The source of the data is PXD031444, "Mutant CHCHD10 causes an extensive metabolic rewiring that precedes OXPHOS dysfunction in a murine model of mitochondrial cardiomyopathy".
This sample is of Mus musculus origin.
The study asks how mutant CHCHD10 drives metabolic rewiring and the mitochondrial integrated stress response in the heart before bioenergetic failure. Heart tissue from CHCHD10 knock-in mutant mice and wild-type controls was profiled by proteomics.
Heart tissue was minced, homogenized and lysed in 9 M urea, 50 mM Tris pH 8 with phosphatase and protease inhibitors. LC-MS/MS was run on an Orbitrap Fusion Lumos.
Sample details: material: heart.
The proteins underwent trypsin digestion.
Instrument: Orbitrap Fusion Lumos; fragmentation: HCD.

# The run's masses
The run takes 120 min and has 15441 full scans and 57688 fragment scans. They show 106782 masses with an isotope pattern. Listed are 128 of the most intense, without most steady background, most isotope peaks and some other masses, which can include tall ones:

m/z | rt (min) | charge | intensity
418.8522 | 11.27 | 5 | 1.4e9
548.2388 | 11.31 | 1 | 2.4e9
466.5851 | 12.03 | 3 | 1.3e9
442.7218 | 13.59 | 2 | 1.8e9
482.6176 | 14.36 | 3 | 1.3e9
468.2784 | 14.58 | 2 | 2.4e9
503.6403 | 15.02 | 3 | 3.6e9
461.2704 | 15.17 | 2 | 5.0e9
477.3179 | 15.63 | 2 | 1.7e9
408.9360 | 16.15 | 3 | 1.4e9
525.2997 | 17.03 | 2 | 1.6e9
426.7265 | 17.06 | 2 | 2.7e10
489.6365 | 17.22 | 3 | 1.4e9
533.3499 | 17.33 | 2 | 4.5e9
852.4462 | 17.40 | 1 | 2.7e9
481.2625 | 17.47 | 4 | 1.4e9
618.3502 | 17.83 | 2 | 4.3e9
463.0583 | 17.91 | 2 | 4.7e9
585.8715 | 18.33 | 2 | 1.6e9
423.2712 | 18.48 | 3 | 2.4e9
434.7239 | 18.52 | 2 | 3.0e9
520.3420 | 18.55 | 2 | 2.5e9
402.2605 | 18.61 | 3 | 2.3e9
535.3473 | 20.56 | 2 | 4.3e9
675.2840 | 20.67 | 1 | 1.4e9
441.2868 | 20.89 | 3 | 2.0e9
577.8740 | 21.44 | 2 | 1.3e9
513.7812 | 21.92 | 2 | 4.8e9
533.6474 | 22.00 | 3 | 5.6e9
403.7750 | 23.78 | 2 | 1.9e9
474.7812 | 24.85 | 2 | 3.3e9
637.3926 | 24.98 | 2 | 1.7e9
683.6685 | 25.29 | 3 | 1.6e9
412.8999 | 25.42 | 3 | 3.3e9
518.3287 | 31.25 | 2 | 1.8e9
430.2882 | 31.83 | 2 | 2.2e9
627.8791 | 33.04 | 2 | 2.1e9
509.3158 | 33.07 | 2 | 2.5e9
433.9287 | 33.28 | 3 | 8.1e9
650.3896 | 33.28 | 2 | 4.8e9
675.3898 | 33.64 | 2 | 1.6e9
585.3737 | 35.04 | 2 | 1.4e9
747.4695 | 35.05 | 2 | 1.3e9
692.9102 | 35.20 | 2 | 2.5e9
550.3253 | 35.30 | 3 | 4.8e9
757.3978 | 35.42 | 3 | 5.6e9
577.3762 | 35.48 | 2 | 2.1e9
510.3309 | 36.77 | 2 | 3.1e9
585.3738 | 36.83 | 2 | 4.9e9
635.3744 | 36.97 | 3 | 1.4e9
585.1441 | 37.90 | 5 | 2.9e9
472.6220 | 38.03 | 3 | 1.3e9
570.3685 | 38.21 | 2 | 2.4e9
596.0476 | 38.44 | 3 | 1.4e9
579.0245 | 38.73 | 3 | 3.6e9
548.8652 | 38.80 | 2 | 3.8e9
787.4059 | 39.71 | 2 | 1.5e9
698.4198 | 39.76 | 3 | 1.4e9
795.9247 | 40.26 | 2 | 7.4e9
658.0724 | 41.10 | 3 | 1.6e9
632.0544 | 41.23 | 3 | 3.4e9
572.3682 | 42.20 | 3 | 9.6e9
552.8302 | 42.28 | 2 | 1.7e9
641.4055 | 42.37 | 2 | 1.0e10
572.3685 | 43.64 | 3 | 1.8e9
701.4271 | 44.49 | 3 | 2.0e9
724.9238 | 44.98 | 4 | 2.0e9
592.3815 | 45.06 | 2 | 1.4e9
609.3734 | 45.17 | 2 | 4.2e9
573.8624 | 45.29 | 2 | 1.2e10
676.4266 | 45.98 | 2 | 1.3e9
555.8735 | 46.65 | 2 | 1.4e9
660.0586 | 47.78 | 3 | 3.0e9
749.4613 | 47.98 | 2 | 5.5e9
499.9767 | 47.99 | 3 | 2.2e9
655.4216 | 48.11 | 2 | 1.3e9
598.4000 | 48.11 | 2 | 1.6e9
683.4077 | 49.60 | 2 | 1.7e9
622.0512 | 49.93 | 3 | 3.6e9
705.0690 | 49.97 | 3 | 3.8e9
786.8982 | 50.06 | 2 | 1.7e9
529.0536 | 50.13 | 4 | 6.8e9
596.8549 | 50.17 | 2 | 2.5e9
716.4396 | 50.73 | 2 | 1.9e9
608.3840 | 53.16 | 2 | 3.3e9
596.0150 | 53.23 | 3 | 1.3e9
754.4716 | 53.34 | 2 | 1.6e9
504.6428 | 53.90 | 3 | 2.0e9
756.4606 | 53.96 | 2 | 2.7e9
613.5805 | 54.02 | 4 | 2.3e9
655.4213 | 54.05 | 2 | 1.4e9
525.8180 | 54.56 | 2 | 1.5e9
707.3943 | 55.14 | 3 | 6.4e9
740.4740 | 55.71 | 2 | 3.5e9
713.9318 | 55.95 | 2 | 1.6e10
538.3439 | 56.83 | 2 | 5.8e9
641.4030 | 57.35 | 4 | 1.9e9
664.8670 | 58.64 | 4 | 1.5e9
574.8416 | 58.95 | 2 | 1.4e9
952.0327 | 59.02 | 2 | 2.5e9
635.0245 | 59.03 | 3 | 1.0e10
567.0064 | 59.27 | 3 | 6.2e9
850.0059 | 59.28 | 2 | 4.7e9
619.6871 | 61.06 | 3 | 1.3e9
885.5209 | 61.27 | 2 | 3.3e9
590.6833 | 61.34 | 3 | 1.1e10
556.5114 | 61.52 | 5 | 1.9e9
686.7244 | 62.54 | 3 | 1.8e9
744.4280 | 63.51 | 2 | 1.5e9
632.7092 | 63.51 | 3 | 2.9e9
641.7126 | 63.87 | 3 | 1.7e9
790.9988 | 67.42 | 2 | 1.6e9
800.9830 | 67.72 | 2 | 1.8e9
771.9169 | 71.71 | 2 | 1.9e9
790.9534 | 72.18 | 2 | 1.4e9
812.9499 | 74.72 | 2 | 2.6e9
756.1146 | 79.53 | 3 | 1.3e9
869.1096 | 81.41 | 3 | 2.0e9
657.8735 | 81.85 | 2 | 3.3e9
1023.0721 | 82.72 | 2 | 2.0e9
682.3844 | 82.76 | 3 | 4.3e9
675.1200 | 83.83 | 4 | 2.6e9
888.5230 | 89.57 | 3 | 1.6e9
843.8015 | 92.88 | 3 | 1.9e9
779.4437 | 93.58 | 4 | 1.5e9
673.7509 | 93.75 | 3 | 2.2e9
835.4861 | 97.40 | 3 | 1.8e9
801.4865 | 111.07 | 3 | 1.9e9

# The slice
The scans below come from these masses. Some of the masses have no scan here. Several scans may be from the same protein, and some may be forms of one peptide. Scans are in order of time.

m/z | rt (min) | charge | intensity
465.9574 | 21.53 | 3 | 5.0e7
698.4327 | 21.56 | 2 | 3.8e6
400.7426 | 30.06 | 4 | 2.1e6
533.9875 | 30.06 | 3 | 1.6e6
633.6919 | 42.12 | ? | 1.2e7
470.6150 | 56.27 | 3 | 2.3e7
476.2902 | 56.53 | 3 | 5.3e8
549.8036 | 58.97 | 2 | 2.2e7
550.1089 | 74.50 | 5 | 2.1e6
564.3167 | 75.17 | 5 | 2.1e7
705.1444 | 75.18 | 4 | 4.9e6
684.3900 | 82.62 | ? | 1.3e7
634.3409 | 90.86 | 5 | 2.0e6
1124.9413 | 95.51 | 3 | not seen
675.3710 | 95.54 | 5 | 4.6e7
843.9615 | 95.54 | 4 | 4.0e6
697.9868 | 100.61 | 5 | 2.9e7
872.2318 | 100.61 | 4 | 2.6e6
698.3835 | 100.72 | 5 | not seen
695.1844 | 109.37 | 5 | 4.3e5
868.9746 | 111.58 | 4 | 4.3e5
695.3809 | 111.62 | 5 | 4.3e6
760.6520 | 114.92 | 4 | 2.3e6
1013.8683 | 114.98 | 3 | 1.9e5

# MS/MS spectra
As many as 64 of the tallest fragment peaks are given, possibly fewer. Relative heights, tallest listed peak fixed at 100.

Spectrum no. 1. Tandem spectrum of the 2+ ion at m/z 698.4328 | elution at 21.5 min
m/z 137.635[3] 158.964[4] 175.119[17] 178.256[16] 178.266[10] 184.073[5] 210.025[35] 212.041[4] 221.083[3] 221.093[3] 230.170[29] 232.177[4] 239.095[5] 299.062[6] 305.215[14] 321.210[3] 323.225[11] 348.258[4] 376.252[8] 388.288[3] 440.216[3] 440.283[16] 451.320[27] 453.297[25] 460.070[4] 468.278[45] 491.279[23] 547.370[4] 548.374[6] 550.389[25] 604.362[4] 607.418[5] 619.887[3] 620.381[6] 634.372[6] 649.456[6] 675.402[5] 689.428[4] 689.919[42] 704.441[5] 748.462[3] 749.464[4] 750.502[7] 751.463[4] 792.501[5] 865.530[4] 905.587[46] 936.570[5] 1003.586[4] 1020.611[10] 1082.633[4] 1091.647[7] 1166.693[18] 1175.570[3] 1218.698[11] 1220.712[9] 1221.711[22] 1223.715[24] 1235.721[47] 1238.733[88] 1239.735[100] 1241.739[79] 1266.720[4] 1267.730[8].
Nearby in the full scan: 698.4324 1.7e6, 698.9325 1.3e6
Matches:
1. (+304.21)-ADLANK(+304.21)R	near certain
Protein: Ras-related protein Rab-5A (Rab5a, Q9CQD1) (or a close relative)
Assigned peaks: y1 at 175.119, y2 at 607.418, y4 at 792.501, y5 at 905.587, y5 2+ at 453.297, y6 at 1020.611, b1 at 376.252, b2 at 491.279, b3 at 604.362, b4 at 675.402, y3-NH3 at 704.441, y6-NH3 at 1003.586, a1 at 348.258, parent-H2O 2+ at 689.428, parent-NH3 2+ at 689.919, tag ion at 305.215

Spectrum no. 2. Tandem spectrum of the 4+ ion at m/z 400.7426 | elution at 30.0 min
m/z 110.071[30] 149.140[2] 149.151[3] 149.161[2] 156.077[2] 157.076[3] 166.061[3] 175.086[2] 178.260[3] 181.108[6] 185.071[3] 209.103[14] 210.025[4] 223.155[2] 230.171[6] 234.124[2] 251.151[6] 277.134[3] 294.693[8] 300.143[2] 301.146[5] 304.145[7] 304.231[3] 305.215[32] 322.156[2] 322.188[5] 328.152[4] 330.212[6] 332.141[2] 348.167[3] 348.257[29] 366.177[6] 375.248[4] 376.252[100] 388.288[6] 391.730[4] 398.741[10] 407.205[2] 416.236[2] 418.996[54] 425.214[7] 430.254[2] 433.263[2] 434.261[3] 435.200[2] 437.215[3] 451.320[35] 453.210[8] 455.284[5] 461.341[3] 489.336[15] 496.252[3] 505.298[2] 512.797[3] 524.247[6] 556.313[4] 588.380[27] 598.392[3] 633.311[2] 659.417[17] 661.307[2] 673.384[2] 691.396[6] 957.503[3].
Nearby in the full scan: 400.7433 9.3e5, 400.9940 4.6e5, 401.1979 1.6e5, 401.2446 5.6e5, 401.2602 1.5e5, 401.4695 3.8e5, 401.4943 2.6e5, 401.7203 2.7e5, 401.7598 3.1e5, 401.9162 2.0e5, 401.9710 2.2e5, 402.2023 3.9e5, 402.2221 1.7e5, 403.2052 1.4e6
Matches:
1. (+304.21)-ALSDLHAHK(+304.21)	near certain
Protein: Alpha globin 1 (Hba-a1, Q91VB8)
Assigned peaks: y1 at 451.320, y2 at 588.380, y2 2+ at 294.693, y3 at 659.417, y3 2+ at 330.212, y4 2+ at 398.741, y5 2+ at 455.284, y6 2+ at 512.797, y7 2+ at 556.313, b1 at 376.252, b2 at 489.336, b4 at 691.396, b4-H2O at 673.384, a1 at 348.257, a2 at 461.341, internal HA-CO at 181.108, internal HA at 209.103, internal LH-CO at 223.155, internal LH at 251.151, internal LHA at 322.188, internal DLH at 366.177, internal DLHA at 437.215, internal SDLH at 453.210, immonium H at 110.071, tag ion at 305.215

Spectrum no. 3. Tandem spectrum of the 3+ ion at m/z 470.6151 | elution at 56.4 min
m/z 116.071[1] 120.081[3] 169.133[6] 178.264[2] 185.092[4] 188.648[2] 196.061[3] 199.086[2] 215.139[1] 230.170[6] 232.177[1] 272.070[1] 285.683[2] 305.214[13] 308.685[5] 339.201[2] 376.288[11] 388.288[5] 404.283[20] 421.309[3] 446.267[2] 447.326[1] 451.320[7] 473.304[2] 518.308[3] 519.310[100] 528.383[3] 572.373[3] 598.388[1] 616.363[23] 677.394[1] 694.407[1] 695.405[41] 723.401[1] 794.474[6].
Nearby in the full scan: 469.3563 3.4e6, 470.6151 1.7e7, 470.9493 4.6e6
Matches:
1. (+304.21)-VDPVN(-17.03)FK(+304.21)	likely
Protein: Alpha globin 1 (Hba-a1, Q91VB8) (or a close relative), if the peptide is right
Assigned peaks: y1 at 451.320, y2 at 598.388, y3 at 695.405, y4 at 794.474, y5 2+ at 446.267, b1 at 404.283, b2 at 519.310, b3 at 616.363, y3-H2O at 677.394, a1 at 376.288, immonium F at 120.081, tag ion at 305.214

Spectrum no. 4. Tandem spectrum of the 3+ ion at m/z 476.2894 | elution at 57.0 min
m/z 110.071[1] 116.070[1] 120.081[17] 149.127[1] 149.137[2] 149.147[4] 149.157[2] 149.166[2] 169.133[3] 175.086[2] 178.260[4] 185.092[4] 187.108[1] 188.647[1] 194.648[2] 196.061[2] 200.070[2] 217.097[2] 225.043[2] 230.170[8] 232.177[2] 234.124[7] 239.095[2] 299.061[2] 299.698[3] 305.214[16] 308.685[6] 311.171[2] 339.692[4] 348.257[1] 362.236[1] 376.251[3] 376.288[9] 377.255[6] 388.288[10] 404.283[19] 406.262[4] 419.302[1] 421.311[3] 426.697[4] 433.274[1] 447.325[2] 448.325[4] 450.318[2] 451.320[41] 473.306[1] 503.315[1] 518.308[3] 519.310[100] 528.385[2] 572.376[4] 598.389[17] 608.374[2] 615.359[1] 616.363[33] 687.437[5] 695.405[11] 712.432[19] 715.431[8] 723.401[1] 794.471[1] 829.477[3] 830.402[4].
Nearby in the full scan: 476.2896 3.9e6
Matches:
1. (+304.21)-VDPVNFK(+304.21)	near certain
Protein: Alpha globin 1 (Hba-a1, Q91VB8) (or a close relative)
Assigned peaks: y1 at 451.320, y2 at 598.389, y2 2+ at 299.698, y3 at 712.432, b1 at 404.283, b2 at 519.310, b3 at 616.363, b4 at 715.431, b5 at 829.477, y3-NH3 at 695.405, y4-NH3 at 794.471, a1 at 376.288, a4 at 687.437, internal PVN at 311.171, immonium F at 120.081, tag ion at 305.214

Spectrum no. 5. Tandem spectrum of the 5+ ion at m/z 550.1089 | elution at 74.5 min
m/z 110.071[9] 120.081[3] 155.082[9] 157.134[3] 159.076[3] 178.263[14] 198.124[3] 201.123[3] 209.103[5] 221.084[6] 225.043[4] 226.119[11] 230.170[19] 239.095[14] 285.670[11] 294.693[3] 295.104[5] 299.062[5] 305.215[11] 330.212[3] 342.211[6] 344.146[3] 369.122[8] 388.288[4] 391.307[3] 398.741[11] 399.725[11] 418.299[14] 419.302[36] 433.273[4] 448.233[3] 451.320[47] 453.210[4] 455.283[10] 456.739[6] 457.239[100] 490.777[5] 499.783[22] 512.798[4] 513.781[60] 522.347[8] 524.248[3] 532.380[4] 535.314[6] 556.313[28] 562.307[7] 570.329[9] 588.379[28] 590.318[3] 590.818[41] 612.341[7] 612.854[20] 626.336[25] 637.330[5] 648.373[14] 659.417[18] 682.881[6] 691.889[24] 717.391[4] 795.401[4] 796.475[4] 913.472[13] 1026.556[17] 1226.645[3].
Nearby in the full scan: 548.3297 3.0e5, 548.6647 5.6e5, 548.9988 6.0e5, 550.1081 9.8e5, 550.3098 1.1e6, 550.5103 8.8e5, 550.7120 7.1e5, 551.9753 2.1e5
Relative to scan 2, this peptide measures about 1146.57 Da heavier. Shared peaks include scan 2's y2, y2 2+, y3, y3 2+, y4 2+, y5 2+, y6 2+ and y7 2+.
Matches:
1. (+304.21)-AGHLDDLPGALSALSDLHAHK(+304.21)	near certain
Protein: Alpha globin 1 (Hba-a1, Q91VB8)
Assigned peaks: y1 at 451.320, y2 at 588.379, y2 2+ at 294.693, y3 at 659.417, y3 2+ at 330.212, y4 at 796.475, y4 2+ at 398.741, y5 2+ at 455.283, y6 2+ at 512.798, y7 2+ at 556.313, y8 2+ at 612.854, y9 2+ at 648.373, y10 2+ at 691.889, b2 at 433.273, b3 at 570.329, b3 2+ at 285.670, b4 2+ at 342.211, b5 2+ at 399.725, b6 at 913.472, b6 2+ at 457.239, b7 at 1026.556, b7 2+ at 513.781, b8 2+ at 562.307, b9 2+ at 590.818, b10 2+ at 626.336, b11 2+ at 682.881, b6-H2O 2+ at 448.233, b12-H2O 2+ at 717.391, internal PG at 155.082, internal SA at 159.076, internal LS at 201.123, internal HA at 209.103, internal PGA at 226.119, internal LDD at 344.146, internal SDLH at 453.210, immonium H at 110.071, tag ion at 305.215

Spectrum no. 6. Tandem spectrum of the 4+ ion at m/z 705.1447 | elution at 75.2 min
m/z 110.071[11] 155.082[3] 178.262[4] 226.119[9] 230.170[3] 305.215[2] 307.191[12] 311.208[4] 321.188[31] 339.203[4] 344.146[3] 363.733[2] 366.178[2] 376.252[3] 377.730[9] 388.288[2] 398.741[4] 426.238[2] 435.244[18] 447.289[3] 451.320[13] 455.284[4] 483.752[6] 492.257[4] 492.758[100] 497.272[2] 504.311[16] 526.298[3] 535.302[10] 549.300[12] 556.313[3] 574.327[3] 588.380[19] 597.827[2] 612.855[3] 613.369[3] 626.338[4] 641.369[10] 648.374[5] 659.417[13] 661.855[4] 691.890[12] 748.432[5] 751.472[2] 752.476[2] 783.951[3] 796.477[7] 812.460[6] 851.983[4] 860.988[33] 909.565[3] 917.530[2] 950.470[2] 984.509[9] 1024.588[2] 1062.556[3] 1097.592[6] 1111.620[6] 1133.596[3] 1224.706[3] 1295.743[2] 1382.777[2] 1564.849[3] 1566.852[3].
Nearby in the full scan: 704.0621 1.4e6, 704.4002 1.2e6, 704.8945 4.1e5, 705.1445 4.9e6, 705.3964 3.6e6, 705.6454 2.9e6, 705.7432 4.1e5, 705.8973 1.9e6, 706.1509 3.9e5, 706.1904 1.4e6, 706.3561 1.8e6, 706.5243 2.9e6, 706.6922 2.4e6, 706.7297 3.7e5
Against scan 5, this peptide measures about 71.04 Da heavier. The peaks in common include that scan's y3, y4, y4 2+, y5 2+, y7 2+, y8 2+, y9 2+ and y10 2+. Moved by the same mass, divided by the ion's charge: scan 5's b2 to 504.311 (b3 here), b3 to 641.369 (b4 here), b3 2+ to 321.188 (b4 2+ here), b4 2+ to 377.730 (b5 2+ here), b5 2+ to 435.244 (b6 2+ here).
Matches:
1. (+304.21)-AAGHLDDLPGALSALSDLHAHK(+304.21)	near certain
Protein: Alpha globin 1 (Hba-a1, Q91VB8)
Assigned peaks: y1 at 451.320, y2 at 588.380, y3 at 659.417, y4 at 796.477, y4 2+ at 398.741, y5 at 909.565, y5 2+ at 455.284, y6 at 1024.588, y7 at 1111.620, y7 2+ at 556.313, y8 at 1224.706, y8 2+ at 612.855, y9 at 1295.743, y9 2+ at 648.374, y10 at 1382.777, y10 2+ at 691.890, y11 2+ at 748.432, y12 2+ at 783.951, y13 2+ at 812.460, y14 2+ at 860.988, y14 3+ at 574.327, y15 2+ at 917.530, b1 at 376.252, b2 at 447.289, b3 at 504.311, b4 at 641.369, b4 2+ at 321.188, b5 2+ at 377.730, b6 2+ at 435.244, b7 at 984.509, b7 2+ at 492.758, b8 at 1097.592, b8 2+ at 549.300, b9 2+ at 597.827, b10 2+ at 626.338, b11 2+ at 661.855, y14-H2O 2+ at 851.983, b6-H2O 2+ at 426.238, b7-H2O 2+ at 483.752, internal PG at 155.082, internal PGA at 226.119, internal LPGA at 339.203, internal LDD at 344.146, internal HLD at 366.178, internal PGALSA at 497.272, immonium H at 110.071, tag ion at 305.215

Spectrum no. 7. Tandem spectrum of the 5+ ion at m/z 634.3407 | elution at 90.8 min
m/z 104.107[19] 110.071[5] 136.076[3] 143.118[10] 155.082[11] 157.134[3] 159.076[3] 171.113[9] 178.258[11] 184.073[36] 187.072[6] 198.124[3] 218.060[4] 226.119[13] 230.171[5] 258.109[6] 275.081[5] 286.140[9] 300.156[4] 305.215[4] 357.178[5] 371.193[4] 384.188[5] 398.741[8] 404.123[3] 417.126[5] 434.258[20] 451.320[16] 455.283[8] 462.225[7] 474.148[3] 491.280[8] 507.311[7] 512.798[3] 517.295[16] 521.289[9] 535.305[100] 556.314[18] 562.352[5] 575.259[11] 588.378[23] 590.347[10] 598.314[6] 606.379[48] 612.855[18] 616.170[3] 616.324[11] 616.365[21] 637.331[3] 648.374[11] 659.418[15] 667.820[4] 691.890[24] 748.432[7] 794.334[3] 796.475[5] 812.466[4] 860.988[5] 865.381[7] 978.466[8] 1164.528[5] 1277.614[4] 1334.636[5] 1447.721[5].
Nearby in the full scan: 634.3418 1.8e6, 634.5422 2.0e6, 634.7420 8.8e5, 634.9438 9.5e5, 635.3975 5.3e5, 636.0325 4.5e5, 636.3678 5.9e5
Relative to scan 6, the neutral mass is about 350.12 Da heavier. The peaks in common include that scan's y5 2+, y7 2+, y8 2+, y9 2+, y10 2+, y11 2+, y13 2+ and y14 2+. Moved by the same mass, divided by the ion's charge: scan 6's b7 to 1334.636 (b14 here), b7 2+ to 667.820 (b14 2+ here), b8 to 1447.721 (b15 here).
Matches:
1. VADALANAAGHLDDLPGALSALSDLHAHK(+304.21)	near certain
Protein: Alpha globin 1 (Hba-a1, Q91VB8)
Assigned peaks: y1 at 451.320, y2 at 588.378, y3 at 659.418, y4 at 796.475, y4 2+ at 398.741, y5 2+ at 455.283, y6 2+ at 512.798, y7 2+ at 556.314, y8 2+ at 612.855, y9 2+ at 648.374, y10 2+ at 691.890, y11 2+ at 748.432, y13 2+ at 812.466, y14 2+ at 860.988, b2 at 171.113, b3 at 286.140, b4 at 357.178, b14 at 1334.636, b14 2+ at 667.820, b15 at 1447.721, b7-H2O at 637.331, a2 at 143.118, internal PGA at 226.119, internal ADA at 258.109, internal DAL at 300.156, internal ADAL at 371.193, immonium H at 110.071, tag ion at 305.215

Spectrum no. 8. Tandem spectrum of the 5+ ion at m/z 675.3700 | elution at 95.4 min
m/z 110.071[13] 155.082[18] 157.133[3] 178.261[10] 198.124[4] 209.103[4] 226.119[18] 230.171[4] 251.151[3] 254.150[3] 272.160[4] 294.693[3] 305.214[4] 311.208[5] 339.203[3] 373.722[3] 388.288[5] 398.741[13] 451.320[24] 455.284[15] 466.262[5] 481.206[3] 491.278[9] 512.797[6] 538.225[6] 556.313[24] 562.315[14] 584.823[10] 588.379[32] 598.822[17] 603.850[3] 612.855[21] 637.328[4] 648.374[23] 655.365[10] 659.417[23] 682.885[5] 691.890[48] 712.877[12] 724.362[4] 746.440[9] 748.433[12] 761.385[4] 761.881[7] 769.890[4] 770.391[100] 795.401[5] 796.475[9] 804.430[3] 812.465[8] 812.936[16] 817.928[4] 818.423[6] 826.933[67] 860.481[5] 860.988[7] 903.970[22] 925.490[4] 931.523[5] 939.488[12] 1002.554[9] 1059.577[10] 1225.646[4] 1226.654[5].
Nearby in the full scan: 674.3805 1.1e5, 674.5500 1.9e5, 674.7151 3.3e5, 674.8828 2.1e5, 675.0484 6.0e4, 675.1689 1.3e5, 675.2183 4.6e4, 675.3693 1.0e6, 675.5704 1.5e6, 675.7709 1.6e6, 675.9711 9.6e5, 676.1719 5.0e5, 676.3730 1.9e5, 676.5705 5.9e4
Compared with scan 7, the neutral mass is about 205.15 Da heavier. Shared peaks include that scan's y6 2+, y7 2+, y8 2+, y9 2+, y10 2+, y11 2+, y13 2+ and y14 2+. Shifted by that mass, divided by the ion's charge: scan 7's b3 to 491.278 (b2 here), b4 to 562.315 (b3 here), b14 2+ to 770.391 (b13 2+ here).
Matches:
1. (+304.21)-ADALANAAGHLDDLPGALSALSDLHAHK(+304.21)	near certain
Protein: Alpha globin 1 (Hba-a1, Q91VB8)
Assigned peaks: y1 at 451.320, y2 at 588.379, y2 2+ at 294.693, y3 at 659.417, y4 at 796.475, y4 2+ at 398.741, y5 2+ at 455.284, y6 2+ at 512.797, y7 2+ at 556.313, y8 2+ at 612.855, y9 2+ at 648.374, y10 2+ at 691.890, y11 2+ at 748.433, y13 2+ at 812.465, y14 2+ at 860.988, b2 at 491.278, b3 at 562.315, b5 at 746.440, b6 at 860.481, b7 at 931.523, b8 at 1002.554, b9 at 1059.577, b10 2+ at 598.822, b11 2+ at 655.365, b12 2+ at 712.877, b13 2+ at 770.391, b14 2+ at 826.933, b16 2+ at 903.970, b17 2+ at 939.488, y8-H2O 2+ at 603.850, y10-H2O 2+ at 682.885, b13-H2O 2+ at 761.385, b13-NH3 2+ at 761.881, b14-H2O 2+ at 817.928, b14-NH3 2+ at 818.423, internal PG at 155.082, internal HA at 209.103, internal PGA at 226.119, internal HL at 251.151, internal ALS-H2O at 254.150, internal ALS at 272.160, internal LPGA at 339.203, internal HLDD at 481.206, immonium H at 110.071, tag ion at 305.214

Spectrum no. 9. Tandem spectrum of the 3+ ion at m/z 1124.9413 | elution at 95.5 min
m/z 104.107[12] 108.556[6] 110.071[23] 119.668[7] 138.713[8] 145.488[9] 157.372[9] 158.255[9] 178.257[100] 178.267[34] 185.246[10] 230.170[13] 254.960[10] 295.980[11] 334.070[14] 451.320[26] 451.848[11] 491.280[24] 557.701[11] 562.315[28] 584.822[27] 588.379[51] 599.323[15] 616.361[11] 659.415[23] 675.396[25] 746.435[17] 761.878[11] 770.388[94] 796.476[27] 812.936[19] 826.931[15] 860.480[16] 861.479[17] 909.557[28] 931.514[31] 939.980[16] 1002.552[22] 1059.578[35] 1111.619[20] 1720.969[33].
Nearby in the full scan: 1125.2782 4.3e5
Same neutral mass as scan 8, at another charge and at about the same time. Shared peaks include that scan's b8, b9, b13 2+, b14 2+, y1, y2, y3 and y4.
Matches:
1. (+304.21)-ADALANAAGHLDDLPGALSALSDLHAHK(+304.21)	near certain
Protein: Alpha globin 1 (Hba-a1, Q91VB8)
Assigned peaks: y1 at 451.320, y2 at 588.379, y3 at 659.415, y4 at 796.476, y5 at 909.557, y7 at 1111.619, y14 at 1720.969, b2 at 491.280, b3 at 562.315, b4 at 675.396, b5 at 746.435, b6 at 860.480, b7 at 931.514, b8 at 1002.552, b9 at 1059.578, b13 2+ at 770.388, b14 2+ at 826.931, b13-NH3 2+ at 761.878, immonium H at 110.071, b6 13C at 861.479

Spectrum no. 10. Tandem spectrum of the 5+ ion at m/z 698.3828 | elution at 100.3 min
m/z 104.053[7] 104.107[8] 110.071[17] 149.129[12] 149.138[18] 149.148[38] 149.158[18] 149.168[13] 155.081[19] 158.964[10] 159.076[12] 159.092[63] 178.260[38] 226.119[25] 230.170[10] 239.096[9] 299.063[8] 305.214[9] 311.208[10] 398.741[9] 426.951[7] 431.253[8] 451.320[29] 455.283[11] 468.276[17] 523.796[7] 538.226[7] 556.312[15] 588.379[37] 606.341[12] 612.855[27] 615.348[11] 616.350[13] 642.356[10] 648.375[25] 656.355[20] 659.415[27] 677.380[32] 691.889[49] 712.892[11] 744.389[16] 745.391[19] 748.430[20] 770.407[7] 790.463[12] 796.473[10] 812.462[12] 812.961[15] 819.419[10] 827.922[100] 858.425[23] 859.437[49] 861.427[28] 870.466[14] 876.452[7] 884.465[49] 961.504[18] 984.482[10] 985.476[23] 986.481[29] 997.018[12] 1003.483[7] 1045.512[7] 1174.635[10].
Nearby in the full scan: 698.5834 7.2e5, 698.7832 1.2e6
Matches: not identified

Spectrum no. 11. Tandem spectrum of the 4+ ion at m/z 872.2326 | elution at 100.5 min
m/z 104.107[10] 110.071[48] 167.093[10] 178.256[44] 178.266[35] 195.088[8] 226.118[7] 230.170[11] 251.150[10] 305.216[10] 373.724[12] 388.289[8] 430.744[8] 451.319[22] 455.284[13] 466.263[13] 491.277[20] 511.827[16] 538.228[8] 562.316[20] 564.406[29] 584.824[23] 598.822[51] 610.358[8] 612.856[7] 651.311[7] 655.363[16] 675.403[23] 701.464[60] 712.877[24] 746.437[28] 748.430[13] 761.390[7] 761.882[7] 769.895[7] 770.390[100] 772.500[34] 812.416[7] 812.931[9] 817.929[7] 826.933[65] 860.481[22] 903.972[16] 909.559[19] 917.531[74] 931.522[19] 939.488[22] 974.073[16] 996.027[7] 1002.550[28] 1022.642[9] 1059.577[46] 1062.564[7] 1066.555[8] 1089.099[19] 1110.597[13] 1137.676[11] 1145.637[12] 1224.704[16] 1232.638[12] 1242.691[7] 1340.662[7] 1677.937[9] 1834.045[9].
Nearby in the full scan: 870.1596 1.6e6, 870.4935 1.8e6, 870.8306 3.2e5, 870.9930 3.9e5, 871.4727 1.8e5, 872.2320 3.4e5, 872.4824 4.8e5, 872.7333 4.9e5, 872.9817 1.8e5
Matches: no confident match

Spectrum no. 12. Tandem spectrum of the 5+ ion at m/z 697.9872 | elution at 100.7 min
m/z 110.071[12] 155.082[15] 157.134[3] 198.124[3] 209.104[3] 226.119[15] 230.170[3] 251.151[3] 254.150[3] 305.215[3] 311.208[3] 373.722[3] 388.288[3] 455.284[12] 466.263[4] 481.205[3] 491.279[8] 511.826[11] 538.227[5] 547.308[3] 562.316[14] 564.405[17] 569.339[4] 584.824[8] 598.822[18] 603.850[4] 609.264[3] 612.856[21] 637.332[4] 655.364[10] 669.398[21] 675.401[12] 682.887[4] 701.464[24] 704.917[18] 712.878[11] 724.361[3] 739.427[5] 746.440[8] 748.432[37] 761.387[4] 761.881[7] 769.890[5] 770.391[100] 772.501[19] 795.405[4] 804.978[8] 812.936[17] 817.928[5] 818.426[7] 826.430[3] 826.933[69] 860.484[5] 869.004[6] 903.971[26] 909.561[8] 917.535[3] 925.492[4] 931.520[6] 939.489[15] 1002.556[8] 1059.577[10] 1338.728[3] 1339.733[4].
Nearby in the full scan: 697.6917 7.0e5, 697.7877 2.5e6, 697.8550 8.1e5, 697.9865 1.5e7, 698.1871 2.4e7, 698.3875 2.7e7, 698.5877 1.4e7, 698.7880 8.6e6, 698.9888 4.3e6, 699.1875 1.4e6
Matches: unknown

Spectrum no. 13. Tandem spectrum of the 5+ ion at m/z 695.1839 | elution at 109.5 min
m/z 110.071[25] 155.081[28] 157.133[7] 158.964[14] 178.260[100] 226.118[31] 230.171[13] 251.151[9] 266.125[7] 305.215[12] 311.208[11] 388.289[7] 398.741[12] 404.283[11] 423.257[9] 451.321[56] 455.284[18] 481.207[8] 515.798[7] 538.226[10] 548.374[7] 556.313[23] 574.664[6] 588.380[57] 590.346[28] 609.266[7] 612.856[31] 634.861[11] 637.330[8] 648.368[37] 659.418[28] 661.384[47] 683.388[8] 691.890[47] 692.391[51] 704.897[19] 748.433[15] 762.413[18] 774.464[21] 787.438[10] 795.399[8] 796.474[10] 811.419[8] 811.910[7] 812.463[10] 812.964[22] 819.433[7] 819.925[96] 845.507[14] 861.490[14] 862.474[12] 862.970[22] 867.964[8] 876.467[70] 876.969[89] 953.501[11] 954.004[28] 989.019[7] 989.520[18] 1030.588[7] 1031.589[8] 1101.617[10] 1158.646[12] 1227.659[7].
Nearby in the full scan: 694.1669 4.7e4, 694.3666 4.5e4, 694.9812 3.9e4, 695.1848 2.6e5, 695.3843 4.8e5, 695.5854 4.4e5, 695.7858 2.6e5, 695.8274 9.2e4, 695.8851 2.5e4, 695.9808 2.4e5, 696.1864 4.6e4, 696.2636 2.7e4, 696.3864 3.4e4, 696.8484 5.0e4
Against scan 7, the neutral mass is about 304.22 Da heavier. The peaks in common include scan 7's y4, y4 2+, y5 2+, y7 2+, y8 2+, y10 2+, y11 2+ and y13 2+. Moved by the same mass, divided by the ion's charge: that scan's b3 to 590.346, b4 to 661.384, b14 2+ to 819.925.
Matches:
1. (+304.21)-VADALANAAGHLDDLPGALSALSDLHAHK(+304.21)	near certain
Protein: Alpha globin 1 (Hba-a1, Q91VB8)
Assigned peaks: y1 at 451.321, y2 at 588.380, y3 at 659.418, y4 at 796.474, y4 2+ at 398.741, y5 2+ at 455.284, y7 2+ at 556.313, y8 2+ at 612.856, y10 2+ at 691.890, y11 2+ at 748.433, y13 2+ at 812.463, b1 at 404.283, b3 at 590.346, b4 at 661.384, b5 at 774.464, b6 at 845.507, b8 at 1030.588, b9 at 1101.617, b10 at 1158.646, b12 2+ at 704.897, b13 2+ at 762.413, b14 2+ at 819.925, b15 2+ at 876.467, b17 2+ at 953.501, b18 2+ at 989.019, b14-NH3 2+ at 811.419, internal PG at 155.081, internal PGA at 226.118, internal HL at 251.151, internal AGH at 266.125, internal HLDD at 481.207, immonium H at 110.071, tag ion at 305.215, y10 2+ 13C at 692.391, b15 2+ 13C at 876.969, b8 13C at 1031.589

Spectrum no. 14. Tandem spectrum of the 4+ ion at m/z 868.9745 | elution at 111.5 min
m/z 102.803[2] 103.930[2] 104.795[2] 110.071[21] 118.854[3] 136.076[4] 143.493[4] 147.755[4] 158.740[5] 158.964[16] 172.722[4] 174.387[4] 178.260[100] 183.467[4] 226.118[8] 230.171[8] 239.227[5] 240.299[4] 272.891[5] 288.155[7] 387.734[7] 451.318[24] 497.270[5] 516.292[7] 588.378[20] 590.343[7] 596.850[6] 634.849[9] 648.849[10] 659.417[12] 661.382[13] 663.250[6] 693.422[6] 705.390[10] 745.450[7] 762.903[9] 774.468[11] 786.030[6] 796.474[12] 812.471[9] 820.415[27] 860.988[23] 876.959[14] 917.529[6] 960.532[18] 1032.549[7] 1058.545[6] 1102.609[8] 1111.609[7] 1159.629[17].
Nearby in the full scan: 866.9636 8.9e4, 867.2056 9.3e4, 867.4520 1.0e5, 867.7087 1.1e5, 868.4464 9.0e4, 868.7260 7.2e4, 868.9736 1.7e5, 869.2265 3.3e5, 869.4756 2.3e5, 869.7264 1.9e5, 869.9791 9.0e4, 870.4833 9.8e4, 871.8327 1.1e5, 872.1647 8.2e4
Against scan 13, this peptide measures about 0.99 Da heavier. The peaks in common include scan 13's b3, b4, b5, y1, y2, y3 and y4. Shifted by that mass, divided by the ion's charge: that scan's b9 to 1102.609, b10 to 1159.629, b12 2+ to 705.390, b13 2+ to 762.903, b14 2+ to 820.415.
Matches:
1. (+304.21)-VADALAN(+0.98)AAGHLDDLPGALSALSDLHAHK(+304.21)	near certain
Protein: Alpha globin 1 (Hba-a1, Q91VB8)
Assigned peaks: y1 at 451.318, y2 at 588.378, y3 at 659.417, y4 at 796.474, y7 at 1111.609, y14 2+ at 860.988, y15 2+ at 917.529, y17 2+ at 1032.549, b3 at 590.343, b4 at 661.382, b5 at 774.468, b7 at 960.532, b9 at 1102.609, b10 at 1159.629, b11 2+ at 648.849, b12 2+ at 705.390, b13 2+ at 762.903, b14 2+ at 820.415, b15 2+ at 876.959, internal PGA at 226.118, internal PGALSA at 497.270, immonium H at 110.071

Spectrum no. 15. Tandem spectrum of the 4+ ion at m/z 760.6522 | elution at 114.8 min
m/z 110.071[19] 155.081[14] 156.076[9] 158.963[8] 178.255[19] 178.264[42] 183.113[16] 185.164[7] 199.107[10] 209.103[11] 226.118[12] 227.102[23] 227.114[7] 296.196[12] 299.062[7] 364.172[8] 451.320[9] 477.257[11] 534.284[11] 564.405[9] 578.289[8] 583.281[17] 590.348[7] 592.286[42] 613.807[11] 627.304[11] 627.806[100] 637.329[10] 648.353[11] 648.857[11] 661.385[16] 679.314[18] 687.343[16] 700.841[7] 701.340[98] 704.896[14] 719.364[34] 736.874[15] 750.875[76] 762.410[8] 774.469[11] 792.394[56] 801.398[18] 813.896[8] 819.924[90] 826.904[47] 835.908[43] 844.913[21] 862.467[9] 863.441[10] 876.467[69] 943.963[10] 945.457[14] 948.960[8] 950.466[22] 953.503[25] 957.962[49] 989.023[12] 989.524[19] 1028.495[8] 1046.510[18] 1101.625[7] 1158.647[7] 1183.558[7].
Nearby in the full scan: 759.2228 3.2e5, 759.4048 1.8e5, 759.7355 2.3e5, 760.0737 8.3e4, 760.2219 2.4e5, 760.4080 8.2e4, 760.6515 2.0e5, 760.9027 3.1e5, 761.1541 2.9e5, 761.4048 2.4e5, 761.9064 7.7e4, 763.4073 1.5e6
Compared with scan 13, the neutral mass is about 432.30 Da lighter. The peaks in common include scan 13's b9, b10, b12 2+, b13 2+, b14 2+, b15 2+, b17 2+ and b18 2+. Moved by the same mass: scan 13's y2 to 156.076 (y1 here), y3 to 227.114 (y2 here), y4 to 364.172 (y3 here).
Matches:
1. (+304.21)-VADALANAAGHLDDLPGALSALSDLHAH	near certain
Protein: Alpha globin 1 (Hba-a1, Q91VB8)
Assigned peaks: y1 at 156.076, y2 at 227.114, y3 at 364.172, y4 at 477.257, y5 at 592.286, y6 at 679.314, y7 at 792.394, y8 at 863.441, y9 at 950.466, b3 at 590.348, b4 at 661.385, b5 at 774.469, b9 at 1101.625, b10 at 1158.647, b11 2+ at 648.353, b12 2+ at 704.896, b13 2+ at 762.410, b14 2+ at 819.924, b15 2+ at 876.467, b17 2+ at 953.503, b18 2+ at 989.023, y2-H2O at 209.103, internal PGA at 226.118, immonium H at 110.071, b11 2+ 13C at 648.857, b18 2+ 13C at 989.524

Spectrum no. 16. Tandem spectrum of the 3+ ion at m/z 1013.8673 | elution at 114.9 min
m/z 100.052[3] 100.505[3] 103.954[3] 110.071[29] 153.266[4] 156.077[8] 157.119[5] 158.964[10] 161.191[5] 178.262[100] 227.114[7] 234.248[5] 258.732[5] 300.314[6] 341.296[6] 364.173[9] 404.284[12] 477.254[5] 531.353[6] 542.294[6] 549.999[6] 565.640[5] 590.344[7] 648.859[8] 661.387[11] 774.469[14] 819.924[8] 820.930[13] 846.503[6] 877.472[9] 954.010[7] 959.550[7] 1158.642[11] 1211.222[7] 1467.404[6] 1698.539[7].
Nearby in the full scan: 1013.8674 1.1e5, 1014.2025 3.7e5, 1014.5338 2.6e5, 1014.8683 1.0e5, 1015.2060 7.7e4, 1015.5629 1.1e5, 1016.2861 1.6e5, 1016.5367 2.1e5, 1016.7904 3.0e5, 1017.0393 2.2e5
Same neutral mass as scan 15, in a different charge state and at about the same time. The peaks in common include that scan's b4, b5, b10, b14 2+, y1, y2, y3 and y4.
Matches:
1. (+304.21)-VADALANAAGHLDDLPGALSALSDLHAH	very likely
Protein: Alpha globin 1 (Hba-a1, Q91VB8)
Assigned peaks: y1 at 156.077, y2 at 227.114, y3 at 364.173, y4 at 477.254, b1 at 404.284, b3 at 590.344, b4 at 661.387, b5 at 774.469, b7 at 959.550, b10 at 1158.642, b14 2+ at 819.924, immonium H at 110.071

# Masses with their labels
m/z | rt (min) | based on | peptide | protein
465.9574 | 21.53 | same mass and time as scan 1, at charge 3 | (+304.21)-ADLANK(+304.21)R | Rab5a (or a close relative)
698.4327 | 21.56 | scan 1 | (+304.21)-ADLANK(+304.21)R | Rab5a (or a close relative)
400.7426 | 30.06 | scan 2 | (+304.21)-ALSDLHAHK(+304.21) | Hba-a1
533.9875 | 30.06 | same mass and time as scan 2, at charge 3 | (+304.21)-ALSDLHAHK(+304.21) | Hba-a1
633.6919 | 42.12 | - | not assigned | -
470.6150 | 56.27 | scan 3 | (+304.21)-VDPVN(-17.03)FK(+304.21) (uncertain) | Hba-a1 (or a close relative), if the peptide is right
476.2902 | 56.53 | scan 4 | (+304.21)-VDPVNFK(+304.21) | Hba-a1 (or a close relative)
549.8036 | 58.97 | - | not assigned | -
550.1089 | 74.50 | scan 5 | (+304.21)-AGHLDDLPGALSALSDLHAHK(+304.21) | Hba-a1
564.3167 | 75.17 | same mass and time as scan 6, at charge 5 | (+304.21)-AAGHLDDLPGALSALSDLHAHK(+304.21) | Hba-a1
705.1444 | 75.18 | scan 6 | (+304.21)-AAGHLDDLPGALSALSDLHAHK(+304.21) | Hba-a1
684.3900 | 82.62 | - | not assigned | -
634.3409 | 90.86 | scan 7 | VADALANAAGHLDDLPGALSALSDLHAHK(+304.21) | Hba-a1
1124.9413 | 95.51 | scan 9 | (+304.21)-ADALANAAGHLDDLPGALSALSDLHAHK(+304.21) | Hba-a1
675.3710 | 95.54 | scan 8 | (+304.21)-ADALANAAGHLDDLPGALSALSDLHAHK(+304.21) | Hba-a1
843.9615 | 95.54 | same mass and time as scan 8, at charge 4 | (+304.21)-ADALANAAGHLDDLPGALSALSDLHAHK(+304.21) | Hba-a1
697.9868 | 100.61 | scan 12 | not assigned | -
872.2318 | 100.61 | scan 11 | not assigned | -
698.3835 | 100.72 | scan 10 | not assigned | -
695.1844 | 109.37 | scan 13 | (+304.21)-VADALANAAGHLDDLPGALSALSDLHAHK(+304.21) | Hba-a1
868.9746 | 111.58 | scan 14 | (+304.21)-VADALAN(+0.98)AAGHLDDLPGALSALSDLHAHK(+304.21) | Hba-a1
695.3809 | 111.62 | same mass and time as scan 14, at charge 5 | (+304.21)-VADALAN(+0.98)AAGHLDDLPGALSALSDLHAHK(+304.21) | Hba-a1
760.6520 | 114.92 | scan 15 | (+304.21)-VADALANAAGHLDDLPGALSALSDLHAH | Hba-a1
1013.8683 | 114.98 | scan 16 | (+304.21)-VADALANAAGHLDDLPGALSALSDLHAH | Hba-a1

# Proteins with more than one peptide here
- Scans 2, 4, 5, 6, 7, 8, 9, 13, 14, 15 and 16: 7 peptides of Alpha globin 1 (Hba-a1, Q91VB8). These scans cover residues 63-91 and 94-100 of its 142 residues. 1 of the peptides could also come from a close relative. Scan 3 may belong here too.